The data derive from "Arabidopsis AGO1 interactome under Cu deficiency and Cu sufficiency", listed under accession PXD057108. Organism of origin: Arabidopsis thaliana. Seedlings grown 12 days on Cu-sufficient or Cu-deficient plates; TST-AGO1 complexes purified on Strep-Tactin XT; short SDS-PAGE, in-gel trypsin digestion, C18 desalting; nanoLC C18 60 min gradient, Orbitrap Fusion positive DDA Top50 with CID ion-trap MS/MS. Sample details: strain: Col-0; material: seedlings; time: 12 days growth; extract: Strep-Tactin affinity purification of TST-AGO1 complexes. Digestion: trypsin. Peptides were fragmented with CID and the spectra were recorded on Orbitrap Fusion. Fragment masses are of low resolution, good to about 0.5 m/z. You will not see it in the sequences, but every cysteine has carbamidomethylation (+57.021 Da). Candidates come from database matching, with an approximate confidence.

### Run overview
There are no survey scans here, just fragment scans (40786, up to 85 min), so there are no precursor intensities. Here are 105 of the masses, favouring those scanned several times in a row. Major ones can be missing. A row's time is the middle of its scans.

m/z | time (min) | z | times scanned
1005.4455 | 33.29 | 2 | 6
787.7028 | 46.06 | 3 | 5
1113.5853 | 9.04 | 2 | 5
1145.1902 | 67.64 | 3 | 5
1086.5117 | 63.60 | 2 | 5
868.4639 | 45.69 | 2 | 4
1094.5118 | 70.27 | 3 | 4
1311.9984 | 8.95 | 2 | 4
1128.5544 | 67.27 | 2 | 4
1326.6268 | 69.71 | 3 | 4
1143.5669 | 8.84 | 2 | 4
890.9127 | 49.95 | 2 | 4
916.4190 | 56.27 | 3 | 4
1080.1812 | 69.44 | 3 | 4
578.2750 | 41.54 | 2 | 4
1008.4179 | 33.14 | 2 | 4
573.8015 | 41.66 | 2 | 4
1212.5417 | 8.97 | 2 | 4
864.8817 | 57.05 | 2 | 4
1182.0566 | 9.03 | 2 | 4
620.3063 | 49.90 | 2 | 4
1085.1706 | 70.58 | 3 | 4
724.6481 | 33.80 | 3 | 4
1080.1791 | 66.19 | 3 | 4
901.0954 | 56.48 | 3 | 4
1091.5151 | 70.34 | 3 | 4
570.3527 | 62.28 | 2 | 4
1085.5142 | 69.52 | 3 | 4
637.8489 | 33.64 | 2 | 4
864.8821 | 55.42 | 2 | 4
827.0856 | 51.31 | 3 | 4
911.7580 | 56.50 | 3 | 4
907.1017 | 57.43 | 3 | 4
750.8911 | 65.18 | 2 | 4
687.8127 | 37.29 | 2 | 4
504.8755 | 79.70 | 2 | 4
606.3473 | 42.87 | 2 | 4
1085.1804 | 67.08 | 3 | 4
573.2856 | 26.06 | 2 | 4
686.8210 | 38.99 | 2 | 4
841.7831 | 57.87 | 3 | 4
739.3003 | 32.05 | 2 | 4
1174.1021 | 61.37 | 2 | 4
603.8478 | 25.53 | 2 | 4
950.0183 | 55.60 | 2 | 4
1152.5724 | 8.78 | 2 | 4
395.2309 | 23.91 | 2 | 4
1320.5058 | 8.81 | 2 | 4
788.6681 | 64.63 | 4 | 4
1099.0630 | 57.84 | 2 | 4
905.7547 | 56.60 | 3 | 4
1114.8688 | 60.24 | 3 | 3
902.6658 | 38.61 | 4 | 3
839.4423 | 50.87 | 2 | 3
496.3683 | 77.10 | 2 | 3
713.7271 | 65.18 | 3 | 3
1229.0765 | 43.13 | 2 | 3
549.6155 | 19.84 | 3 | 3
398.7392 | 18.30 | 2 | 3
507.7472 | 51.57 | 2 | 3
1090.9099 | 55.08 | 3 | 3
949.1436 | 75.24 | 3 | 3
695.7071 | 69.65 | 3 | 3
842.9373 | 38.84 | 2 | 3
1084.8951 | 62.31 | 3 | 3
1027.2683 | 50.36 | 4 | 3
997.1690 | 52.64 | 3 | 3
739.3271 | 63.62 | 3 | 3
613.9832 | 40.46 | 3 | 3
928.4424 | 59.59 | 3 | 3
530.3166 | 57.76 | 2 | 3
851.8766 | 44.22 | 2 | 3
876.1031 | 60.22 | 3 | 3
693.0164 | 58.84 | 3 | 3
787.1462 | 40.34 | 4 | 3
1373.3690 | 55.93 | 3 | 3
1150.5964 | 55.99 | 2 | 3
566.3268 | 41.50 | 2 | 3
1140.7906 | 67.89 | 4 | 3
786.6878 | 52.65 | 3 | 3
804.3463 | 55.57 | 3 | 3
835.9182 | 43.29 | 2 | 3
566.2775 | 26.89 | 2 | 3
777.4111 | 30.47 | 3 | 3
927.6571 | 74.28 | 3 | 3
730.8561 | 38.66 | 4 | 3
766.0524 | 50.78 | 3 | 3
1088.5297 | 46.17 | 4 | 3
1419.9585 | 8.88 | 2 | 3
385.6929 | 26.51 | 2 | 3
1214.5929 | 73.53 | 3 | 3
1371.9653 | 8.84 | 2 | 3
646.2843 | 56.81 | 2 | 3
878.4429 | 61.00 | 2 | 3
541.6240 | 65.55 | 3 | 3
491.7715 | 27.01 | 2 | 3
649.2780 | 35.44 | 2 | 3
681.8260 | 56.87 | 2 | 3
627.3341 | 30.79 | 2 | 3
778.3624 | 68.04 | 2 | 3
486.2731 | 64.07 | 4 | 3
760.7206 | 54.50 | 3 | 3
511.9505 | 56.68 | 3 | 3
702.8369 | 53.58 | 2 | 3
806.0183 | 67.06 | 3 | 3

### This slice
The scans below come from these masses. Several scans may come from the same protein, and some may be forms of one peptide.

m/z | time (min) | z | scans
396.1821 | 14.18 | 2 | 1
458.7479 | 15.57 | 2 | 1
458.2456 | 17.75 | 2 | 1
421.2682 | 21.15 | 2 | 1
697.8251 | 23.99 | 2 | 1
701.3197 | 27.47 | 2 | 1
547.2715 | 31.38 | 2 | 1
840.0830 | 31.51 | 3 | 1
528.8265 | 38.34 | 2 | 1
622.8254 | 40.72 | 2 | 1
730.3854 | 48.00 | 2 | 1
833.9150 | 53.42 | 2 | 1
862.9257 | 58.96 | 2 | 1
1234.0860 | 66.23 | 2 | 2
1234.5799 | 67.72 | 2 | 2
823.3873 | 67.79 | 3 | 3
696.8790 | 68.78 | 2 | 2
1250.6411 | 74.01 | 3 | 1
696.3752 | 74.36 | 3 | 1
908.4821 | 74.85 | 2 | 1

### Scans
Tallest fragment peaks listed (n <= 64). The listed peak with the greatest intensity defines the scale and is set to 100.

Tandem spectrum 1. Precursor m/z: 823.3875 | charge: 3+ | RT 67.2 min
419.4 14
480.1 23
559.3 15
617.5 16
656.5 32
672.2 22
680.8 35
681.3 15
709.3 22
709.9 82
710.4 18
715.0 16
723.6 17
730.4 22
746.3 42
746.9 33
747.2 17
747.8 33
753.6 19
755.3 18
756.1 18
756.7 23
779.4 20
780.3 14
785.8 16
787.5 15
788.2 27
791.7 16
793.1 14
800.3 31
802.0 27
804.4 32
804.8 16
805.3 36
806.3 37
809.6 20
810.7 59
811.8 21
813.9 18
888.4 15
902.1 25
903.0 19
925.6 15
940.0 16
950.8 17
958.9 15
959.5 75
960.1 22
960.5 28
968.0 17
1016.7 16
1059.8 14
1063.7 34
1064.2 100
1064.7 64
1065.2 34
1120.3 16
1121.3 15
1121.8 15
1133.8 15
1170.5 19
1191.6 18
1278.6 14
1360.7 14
Annotation:
959.5 y8
746.3 b15-H2O^2
680.8 b14-H2O^2
804.4 b16^2
800.3 b8
730.4 y6-NH3
672.2 b7
1191.6 y10
755.3 b15^2
791.7 y14^2
1016.7 b20-H2O^2 or b10-H2O
1120.3 y20^2
559.3 b6
1121.8 b11
1360.7 b14-H2O
419.4 y3
Candidates, best first:
- SAAEEALQSFSGVTMPN(+0.98)AEQPFR 45%
- SAAEEALQSFSGVTMPNAEQ(+0.98)PFR 20%
These differ only in where the modification sits.

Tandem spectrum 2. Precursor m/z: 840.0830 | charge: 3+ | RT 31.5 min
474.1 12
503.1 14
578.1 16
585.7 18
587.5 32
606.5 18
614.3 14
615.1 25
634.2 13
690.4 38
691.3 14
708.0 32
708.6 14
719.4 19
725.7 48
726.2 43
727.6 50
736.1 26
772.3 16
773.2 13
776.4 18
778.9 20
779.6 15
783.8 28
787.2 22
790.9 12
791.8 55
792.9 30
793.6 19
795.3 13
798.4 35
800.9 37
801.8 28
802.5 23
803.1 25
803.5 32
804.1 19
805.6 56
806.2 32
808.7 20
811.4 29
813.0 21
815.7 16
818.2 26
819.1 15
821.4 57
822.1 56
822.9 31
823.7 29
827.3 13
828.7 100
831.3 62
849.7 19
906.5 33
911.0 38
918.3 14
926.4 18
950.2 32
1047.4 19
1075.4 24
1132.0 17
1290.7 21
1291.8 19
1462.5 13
Annotation:
727.6 b13-H2O^2
690.4 y6
911.0 y16^2
800.9 b14^2
803.5 y7
615.1 b11^2
1075.4 y19^2
1290.7 y11
1291.8 y11 13C
1047.4 y9
1132.0 y20^2
918.3 y8
691.3 y6 13C
1462.5 y13
Candidates, best first:
- QKLDVNKETGDNEEDISIQSQK 90%

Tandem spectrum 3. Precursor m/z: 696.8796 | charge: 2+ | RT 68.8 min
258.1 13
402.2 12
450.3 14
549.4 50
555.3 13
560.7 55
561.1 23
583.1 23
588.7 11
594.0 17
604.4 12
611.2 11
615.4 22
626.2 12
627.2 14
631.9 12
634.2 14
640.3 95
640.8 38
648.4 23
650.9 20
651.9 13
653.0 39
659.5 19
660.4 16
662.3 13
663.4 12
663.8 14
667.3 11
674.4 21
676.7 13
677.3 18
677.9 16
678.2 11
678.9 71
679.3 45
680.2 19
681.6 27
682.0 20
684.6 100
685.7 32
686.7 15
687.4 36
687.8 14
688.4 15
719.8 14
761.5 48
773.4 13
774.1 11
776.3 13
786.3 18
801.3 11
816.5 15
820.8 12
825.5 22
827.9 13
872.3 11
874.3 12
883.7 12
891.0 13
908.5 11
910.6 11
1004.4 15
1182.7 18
Annotation:
640.3 y11^2
549.4 y5
761.5 y7
687.4 precursor-H2O^2
648.4 y6
615.4 b5-NH3
1182.7 y10
402.2 y4
604.4 a5
908.5 y8
Candidates, best first:
- LPCNFLVFGLGR 99%

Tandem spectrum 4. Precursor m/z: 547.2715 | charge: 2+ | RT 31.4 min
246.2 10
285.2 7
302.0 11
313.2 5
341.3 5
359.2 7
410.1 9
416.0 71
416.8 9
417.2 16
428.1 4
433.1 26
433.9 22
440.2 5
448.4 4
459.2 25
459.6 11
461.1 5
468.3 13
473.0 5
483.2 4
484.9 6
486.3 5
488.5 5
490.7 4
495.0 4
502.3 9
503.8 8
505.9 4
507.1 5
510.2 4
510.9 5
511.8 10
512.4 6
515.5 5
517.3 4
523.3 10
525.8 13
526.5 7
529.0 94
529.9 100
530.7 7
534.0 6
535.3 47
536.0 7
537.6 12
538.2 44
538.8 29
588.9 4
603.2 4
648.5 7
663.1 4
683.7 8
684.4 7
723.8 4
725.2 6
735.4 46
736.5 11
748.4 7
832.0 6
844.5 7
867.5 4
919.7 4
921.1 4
Annotation:
416.0 y7-H2O^2
535.3 y4
735.4 y6
538.2 precursor-H2O^2
468.3 y8^2
736.5 y6 13C
511.8 y9^2
246.2 b3 or y2
359.2 b4
648.5 y5
341.3 b4-H2O
517.3 y4-H2O
428.1 b5-H2O
Candidates, best first:
- ASSLSICEAR 99%

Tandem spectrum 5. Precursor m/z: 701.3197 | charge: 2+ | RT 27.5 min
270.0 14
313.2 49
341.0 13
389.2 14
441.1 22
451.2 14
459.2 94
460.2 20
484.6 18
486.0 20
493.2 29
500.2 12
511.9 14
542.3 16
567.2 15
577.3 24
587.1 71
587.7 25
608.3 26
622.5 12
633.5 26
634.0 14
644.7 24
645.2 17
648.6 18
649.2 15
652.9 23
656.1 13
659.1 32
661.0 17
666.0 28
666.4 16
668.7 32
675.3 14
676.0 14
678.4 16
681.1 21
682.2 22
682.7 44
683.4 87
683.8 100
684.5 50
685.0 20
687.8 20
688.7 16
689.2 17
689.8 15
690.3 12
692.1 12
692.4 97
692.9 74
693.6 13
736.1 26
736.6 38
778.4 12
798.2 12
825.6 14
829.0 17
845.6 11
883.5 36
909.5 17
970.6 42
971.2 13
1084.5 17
Annotation:
692.4 precursor-H2O^2
970.6 y8
736.6 y6
883.5 y7
493.2 y4
608.3 y5
486.0 y8^2
909.5 b8
666.4 b6
622.5 y10^2
Candidates, best first:
- ASCISFKDSACR 99%

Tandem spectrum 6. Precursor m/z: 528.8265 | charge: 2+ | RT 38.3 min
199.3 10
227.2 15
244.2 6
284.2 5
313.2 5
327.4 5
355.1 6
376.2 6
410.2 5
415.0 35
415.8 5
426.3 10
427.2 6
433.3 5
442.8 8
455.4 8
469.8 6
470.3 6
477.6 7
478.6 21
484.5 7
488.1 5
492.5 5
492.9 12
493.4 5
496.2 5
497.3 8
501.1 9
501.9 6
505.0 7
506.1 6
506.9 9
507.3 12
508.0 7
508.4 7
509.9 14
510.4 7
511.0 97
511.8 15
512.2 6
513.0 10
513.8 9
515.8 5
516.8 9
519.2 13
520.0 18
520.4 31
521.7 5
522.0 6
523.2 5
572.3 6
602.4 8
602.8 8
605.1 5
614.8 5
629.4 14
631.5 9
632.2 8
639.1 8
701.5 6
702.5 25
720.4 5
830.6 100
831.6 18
Annotation:
830.6 y9
702.5 y7
520.0 precursor-H2O^2
831.6 y9 13C
227.2 b2
507.3 b6-H2O
426.3 b5
199.3 a2
631.5 y6
497.3 a6
327.4 a4
284.2 b3
Candidates, best first:
- ILGAAVNGTLK 95%

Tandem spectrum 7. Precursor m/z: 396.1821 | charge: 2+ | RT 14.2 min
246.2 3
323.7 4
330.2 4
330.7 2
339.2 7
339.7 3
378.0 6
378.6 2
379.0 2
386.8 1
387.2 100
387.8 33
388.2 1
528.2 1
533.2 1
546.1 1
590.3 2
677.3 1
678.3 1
Annotation:
387.2 precursor-H2O^2
339.2 y7^2
330.2 y7-H2O^2
246.2 y2
Candidates, best first:
- GGSGGDDVK 99%

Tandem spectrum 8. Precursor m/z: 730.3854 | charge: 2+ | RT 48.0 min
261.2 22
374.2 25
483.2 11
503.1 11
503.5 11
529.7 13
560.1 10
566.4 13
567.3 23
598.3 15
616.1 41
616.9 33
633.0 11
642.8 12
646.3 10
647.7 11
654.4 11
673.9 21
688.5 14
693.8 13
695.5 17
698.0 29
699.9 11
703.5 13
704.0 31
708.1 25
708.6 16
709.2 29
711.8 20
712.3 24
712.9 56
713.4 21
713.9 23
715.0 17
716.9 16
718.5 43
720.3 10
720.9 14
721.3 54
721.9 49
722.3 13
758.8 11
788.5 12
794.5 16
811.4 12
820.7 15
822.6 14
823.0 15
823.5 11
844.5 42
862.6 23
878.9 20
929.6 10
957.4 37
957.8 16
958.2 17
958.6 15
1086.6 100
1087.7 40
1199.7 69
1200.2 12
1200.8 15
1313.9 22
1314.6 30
Annotation:
1086.6 b8
1199.7 b9
721.3 precursor-H2O^2
844.5 b6
616.1 y5
1087.7 b8 13C
957.4 b7
374.2 y3
862.6 y7
261.2 y2
1313.9 b10
598.3 b4
483.2 b3
503.5 y4
Candidates, best first:
- YYRDFVLELNK 99%

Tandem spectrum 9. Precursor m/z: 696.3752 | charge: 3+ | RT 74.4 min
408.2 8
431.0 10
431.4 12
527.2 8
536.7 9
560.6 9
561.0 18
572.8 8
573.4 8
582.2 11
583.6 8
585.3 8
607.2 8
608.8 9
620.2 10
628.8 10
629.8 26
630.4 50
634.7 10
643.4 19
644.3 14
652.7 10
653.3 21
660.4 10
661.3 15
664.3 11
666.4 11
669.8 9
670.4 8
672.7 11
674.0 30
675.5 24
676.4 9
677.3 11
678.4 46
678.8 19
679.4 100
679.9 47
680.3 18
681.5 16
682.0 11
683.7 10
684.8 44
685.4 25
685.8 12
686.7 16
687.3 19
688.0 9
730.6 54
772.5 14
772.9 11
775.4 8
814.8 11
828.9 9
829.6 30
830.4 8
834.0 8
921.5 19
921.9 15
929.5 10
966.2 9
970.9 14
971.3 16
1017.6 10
Annotation:
679.4 b12^2
730.6 y7
829.6 y8
629.8 b11^2
921.5 b17^2
971.3 b18^2
772.5 b14^2
431.4 y4
1017.6 b9
828.9 b15^2
585.3 y11^2
573.4 b10^2
Candidates, best first:
- CVSLSEEIVQIVGELNAVK 90%

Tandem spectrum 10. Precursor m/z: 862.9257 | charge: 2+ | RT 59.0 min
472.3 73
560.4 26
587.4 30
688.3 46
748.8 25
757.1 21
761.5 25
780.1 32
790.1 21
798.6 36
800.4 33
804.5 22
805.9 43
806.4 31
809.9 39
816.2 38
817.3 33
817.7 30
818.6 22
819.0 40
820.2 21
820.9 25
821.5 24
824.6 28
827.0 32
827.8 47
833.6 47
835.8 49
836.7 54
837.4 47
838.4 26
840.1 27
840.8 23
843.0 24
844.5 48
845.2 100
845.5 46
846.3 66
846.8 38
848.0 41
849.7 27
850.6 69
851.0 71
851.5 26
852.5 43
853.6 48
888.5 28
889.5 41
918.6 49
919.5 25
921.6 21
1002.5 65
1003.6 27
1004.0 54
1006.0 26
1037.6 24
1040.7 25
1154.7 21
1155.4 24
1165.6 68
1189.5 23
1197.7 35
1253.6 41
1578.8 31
Annotation:
472.3 y4
1165.6 y10
1002.5 y9
837.4 b7
688.3 y6
1253.6 b11
1578.8 b14
587.4 y5
888.5 y8
1003.6 y9 13C
838.4 b7 13C
560.4 b5
1037.6 b9
Candidates, best first:
- GFLELYNAETDPEVK 99%

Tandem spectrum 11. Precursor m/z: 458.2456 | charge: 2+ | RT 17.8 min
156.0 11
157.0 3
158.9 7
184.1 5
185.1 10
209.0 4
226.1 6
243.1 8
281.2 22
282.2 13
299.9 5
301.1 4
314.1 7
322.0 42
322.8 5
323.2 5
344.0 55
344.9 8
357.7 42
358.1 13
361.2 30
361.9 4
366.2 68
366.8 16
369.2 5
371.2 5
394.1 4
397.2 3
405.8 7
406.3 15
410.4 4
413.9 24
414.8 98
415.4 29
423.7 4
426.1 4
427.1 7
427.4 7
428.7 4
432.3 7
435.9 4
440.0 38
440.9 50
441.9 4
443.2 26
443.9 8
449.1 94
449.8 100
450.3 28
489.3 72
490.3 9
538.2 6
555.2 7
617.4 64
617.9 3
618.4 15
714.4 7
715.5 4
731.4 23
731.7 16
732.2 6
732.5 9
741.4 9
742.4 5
Annotation:
414.8 y6^2
449.1 precursor-H2O^2
489.3 y3
366.2 y5^2
617.4 y4
361.2 y2
731.4 y5
281.2 b3-H2O
185.1 b2
490.3 y3 13C
741.4 b6
555.2 b5
427.4 b4
714.4 y5-NH3
538.2 b5-NH3
742.4 b6 13C
715.5 y5-NH3 13C
Candidates, best first:
- SPNKQWR 99%

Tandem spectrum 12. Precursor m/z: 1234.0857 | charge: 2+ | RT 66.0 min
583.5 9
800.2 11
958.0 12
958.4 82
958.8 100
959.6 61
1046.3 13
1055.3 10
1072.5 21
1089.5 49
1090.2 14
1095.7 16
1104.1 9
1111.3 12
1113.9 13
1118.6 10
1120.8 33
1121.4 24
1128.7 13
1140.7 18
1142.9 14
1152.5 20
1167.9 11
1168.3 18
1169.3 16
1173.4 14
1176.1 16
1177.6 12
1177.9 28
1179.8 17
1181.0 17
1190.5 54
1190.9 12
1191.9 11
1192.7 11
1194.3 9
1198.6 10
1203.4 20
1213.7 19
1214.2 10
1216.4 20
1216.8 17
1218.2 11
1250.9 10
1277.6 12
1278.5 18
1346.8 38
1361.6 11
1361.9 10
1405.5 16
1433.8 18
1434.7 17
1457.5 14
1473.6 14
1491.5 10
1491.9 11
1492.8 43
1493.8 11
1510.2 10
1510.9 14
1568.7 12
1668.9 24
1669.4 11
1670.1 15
Annotation:
958.8 y8
959.6 y8 13C
1190.5 y10
1089.5 y9
1346.8 y12
1121.4 b11
1072.5 y9-NH3
1433.8 y13
1434.7 y13 13C
1277.6 b13
800.2 b8
1361.6 b14-NH3
1491.5 b15-H2O
1055.3 y19^2
Candidates, best first:
- SAAEEALQSFSGVTMPNAEQPFR 90%

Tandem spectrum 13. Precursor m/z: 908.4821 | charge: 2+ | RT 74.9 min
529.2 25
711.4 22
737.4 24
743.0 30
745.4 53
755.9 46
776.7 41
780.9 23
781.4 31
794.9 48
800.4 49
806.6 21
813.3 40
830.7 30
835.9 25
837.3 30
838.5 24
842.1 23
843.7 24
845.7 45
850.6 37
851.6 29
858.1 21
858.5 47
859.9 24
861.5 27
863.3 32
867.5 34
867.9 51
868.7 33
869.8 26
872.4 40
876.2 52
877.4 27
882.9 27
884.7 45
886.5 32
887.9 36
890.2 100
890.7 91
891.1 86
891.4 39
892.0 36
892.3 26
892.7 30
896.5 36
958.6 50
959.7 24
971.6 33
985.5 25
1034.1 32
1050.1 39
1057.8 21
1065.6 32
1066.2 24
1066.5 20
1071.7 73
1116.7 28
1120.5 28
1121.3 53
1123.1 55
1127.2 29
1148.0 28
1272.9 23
Annotation:
1071.7 b10
745.4 y7
958.6 b9
858.5 y8
971.6 y9
959.7 b9 13C
Candidates, best first:
- AQSLLQGFILSIQEDGP 60%

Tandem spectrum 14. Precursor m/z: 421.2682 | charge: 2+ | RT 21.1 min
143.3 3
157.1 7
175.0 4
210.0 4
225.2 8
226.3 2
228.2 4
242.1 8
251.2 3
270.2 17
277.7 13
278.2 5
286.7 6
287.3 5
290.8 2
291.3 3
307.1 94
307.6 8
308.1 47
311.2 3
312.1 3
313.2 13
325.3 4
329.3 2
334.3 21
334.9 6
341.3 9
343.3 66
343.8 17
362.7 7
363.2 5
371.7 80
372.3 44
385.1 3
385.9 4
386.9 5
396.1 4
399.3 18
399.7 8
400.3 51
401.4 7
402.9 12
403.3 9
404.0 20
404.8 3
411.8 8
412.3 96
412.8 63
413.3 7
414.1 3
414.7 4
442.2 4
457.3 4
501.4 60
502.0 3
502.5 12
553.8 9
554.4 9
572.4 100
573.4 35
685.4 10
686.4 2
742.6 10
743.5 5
Annotation:
572.4 y5
412.3 precursor-H2O^2
371.7 y7^2
343.3 y6^2
501.4 y4
400.3 y3
573.4 y5 13C
334.3 b7^2 or y6-H2O^2
270.2 b3
277.7 y5-H2O^2
313.2 a4
685.4 y6
742.6 y7
554.4 y5-H2O
341.3 b4
401.4 y3 13C
743.5 y7 13C
442.2 b5
251.2 y4^2
686.4 y6 13C
Candidates, best first:
- VGIATPKR 99%

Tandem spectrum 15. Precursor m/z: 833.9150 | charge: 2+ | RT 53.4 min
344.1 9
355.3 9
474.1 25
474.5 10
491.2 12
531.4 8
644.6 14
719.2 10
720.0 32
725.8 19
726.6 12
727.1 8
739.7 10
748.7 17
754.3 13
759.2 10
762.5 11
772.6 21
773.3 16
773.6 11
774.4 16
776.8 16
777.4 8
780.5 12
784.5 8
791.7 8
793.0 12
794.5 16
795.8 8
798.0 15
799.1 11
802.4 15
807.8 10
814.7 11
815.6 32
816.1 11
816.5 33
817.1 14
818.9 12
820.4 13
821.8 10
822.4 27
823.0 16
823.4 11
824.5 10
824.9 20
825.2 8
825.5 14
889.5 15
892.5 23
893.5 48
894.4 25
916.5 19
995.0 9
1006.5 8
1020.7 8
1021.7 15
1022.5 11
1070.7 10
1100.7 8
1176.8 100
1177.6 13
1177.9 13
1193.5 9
Annotation:
1176.8 y11
720.0 y13^2
815.6 y8
824.9 precursor-H2O^2
748.7 y14^2
644.6 y6
491.2 b5
474.5 y4
344.1 b4
1006.5 b10-NH3
777.4 y15^2
531.4 y10-H2O^2
Candidates, best first:
- NGGDFPYTGNGILVSR 99%

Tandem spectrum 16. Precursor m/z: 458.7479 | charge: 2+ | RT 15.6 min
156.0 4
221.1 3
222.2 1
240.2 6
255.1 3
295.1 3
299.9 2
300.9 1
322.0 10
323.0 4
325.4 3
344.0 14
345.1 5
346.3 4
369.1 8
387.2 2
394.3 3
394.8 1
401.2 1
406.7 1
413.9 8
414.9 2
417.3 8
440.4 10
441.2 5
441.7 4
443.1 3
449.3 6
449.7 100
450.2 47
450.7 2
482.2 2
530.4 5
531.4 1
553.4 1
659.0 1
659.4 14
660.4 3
Annotation:
449.7 precursor-H2O^2
659.4 y6
417.3 y4
369.1 b3-H2O
240.2 b2-H2O
530.4 y5
394.3 y7^2
660.4 y6 13C
387.2 b3
531.4 y5 13C
Candidates, best first:
- EKELANGR 99%

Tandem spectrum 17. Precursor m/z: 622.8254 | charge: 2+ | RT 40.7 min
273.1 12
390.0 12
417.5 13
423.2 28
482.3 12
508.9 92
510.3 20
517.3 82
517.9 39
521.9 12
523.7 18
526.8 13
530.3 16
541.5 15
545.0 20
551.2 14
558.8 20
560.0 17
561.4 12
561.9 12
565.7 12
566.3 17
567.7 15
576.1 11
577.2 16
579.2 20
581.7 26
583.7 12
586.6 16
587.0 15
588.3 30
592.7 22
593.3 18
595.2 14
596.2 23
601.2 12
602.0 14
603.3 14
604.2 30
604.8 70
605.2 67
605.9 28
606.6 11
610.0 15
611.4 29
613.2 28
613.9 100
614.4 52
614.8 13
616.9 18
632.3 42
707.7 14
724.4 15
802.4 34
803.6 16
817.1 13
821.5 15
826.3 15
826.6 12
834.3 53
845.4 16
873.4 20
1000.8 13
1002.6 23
Annotation:
613.9 precursor-H2O^2
632.3 y5
802.4 y7
613.2 b6
873.4 y8
724.4 b7-H2O
390.0 y3
Candidates, best first:
- EIEAGIELNEK 99%

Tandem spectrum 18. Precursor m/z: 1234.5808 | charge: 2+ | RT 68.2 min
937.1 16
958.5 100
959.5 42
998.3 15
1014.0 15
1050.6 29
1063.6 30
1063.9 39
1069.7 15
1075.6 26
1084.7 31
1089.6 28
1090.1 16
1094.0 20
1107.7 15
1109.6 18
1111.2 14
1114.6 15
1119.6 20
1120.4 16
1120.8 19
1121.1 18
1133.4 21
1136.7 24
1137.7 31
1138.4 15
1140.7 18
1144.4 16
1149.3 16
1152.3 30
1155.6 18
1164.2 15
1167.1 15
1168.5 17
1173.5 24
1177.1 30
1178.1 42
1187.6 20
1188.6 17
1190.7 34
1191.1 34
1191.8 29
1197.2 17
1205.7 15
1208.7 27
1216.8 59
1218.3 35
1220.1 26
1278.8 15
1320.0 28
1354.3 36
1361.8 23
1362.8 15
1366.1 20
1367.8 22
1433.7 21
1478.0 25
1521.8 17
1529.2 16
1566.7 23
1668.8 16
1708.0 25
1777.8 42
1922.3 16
Annotation: none made
Candidates, best first: no peptide assigned

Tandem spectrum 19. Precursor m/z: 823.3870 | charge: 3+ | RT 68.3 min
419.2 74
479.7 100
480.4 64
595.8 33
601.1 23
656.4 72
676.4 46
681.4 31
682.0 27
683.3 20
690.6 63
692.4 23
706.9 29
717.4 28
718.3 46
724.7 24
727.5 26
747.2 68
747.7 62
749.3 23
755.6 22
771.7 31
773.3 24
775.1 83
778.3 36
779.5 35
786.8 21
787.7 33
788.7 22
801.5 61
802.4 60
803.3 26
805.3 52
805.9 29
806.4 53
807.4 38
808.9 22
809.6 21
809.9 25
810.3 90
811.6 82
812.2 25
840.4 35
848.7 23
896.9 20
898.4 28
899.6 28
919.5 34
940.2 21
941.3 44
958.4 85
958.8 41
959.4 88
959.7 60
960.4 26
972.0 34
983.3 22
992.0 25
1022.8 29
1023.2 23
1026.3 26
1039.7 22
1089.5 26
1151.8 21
Annotation:
958.4 y8
419.2 y3
690.6 b14^2
747.7 y6
801.5 b8
676.4 y5
717.4 y13^2
1089.5 y9
896.9 b18^2
Candidates, best first:
- SAAEEALQ(+0.98)SFSGVTMPNAEQPFR 55%

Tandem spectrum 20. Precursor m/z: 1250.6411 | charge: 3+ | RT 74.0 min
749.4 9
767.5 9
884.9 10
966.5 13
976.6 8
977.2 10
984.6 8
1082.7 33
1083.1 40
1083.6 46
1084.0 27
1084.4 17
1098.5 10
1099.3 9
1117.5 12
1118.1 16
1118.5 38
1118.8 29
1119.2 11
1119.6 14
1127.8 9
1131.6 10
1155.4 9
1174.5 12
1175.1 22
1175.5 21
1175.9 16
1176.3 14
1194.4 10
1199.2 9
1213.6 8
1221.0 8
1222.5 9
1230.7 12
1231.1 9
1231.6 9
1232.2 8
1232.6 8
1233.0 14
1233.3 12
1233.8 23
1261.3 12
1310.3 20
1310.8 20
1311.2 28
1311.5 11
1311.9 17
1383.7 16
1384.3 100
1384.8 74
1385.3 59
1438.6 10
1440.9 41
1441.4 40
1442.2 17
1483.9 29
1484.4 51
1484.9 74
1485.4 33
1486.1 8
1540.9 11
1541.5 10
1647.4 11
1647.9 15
Annotation:
1118.5 y21^2
1082.7 y20^2
1483.9 y28^2
1175.1 y22^2
1310.3 y25^2
1383.7 y26^2
966.5 b10-H2O
1230.7 b12
1131.6 b11
749.4 y6
1213.6 b12-NH3
976.6 y18^2
984.6 b10
Candidates, best first:
- ASENGPDLSIFVGDLAPDVSDAVLLETFAGRYPSVK 90%

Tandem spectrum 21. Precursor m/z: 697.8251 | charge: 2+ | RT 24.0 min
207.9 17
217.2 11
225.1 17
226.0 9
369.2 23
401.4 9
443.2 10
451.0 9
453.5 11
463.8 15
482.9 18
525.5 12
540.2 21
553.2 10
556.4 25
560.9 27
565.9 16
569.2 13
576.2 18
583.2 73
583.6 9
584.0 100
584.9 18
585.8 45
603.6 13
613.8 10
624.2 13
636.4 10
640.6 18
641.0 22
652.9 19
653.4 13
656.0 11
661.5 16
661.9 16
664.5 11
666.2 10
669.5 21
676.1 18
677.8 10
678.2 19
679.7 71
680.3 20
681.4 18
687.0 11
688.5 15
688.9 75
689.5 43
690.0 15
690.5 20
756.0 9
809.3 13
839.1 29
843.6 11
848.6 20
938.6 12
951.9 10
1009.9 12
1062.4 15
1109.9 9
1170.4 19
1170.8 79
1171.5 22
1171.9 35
Annotation:
1170.8 y10
688.9 precursor-H2O^2
585.8 y10^2
641.0 y5
540.2 y4
225.1 b2
624.2 y5-NH3
451.0 b4
Candidates, best first:
- SHPETMATTTYR 90%

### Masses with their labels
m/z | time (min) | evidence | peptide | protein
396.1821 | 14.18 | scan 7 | GGSGGDDVK | RBP47A
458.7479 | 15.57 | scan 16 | EKELANGR | LHCA4
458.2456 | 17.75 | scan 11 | SPNKQWR | RBP47A (or a close relative)
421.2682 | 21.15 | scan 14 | VGIATPKR | RBP47A (or a close relative)
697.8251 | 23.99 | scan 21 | SHPETMATTTYR | RCF3
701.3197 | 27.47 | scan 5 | ASCISFKDSACR | RGP2 (or a close relative)
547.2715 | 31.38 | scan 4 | ASSLSICEAR | AAA+ ATPase domain-containing protein (A0A178UYB6)
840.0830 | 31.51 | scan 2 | QKLDVNKETGDNEEDISIQSQK | Emb1703 (A0A178VIL5)
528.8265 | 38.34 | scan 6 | ILGAAVNGTLK | Emb1703 (A0A178VIL5)
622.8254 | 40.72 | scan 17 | EIEAGIELNEK | Emb1703 (A0A178VIL5)
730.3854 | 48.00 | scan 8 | YYRDFVLELNK | CCOAOMT1
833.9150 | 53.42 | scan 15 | NGGDFPYTGNGILVSR | SUVH1
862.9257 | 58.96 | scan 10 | GFLELYNAETDPEVK | Emb1703 (A0A178VIL5)
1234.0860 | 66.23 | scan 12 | SAAEEALQSFSGVTMPNAEQPFR | RBP47A
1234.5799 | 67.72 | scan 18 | unassigned | -
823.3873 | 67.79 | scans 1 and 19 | SAAEEALQ(+0.98)SFSGVTMPNAEQPFR (uncertain) | RBP47A, if the peptide is right
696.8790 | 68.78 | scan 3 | LPCNFLVFGLGR | AGM2
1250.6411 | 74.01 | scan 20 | ASENGPDLSIFVGDLAPDVSDAVLLETFAGRYPSVK | RBP47A
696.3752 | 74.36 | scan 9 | CVSLSEEIVQIVGELNAVK | RCF3
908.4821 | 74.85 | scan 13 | AQSLLQGFILSIQEDGP (uncertain) | RCF3, if the peptide is right

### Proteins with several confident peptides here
- Scans 2, 6, 10 and 17: 4 peptides of Emb1703 (AXX17_At3g56080, A0A178VIL5). These scans cover residues 360-392, 547-557 and 867-881 of its 1123 residues.
- Scans 7, 11, 12, 14 and 20: 5 peptides of Polyadenylate-binding protein RBP47A (RBP47A, F4I3B3). These scans cover residues 111-119, 171-193, 206-241, 287-294 and 399-405 of its 445 residues. 2 of the peptides could also come from a close relative. Scans 1 and 19 may belong here too.
- Scans 9 and 21: 2 peptides of RNA-binding KH domain-containing protein RCF3 (RCF3, Q8W4B1). These scans cover residues 60-71 and 221-239 of its 652 residues. Scan 13 may belong here too.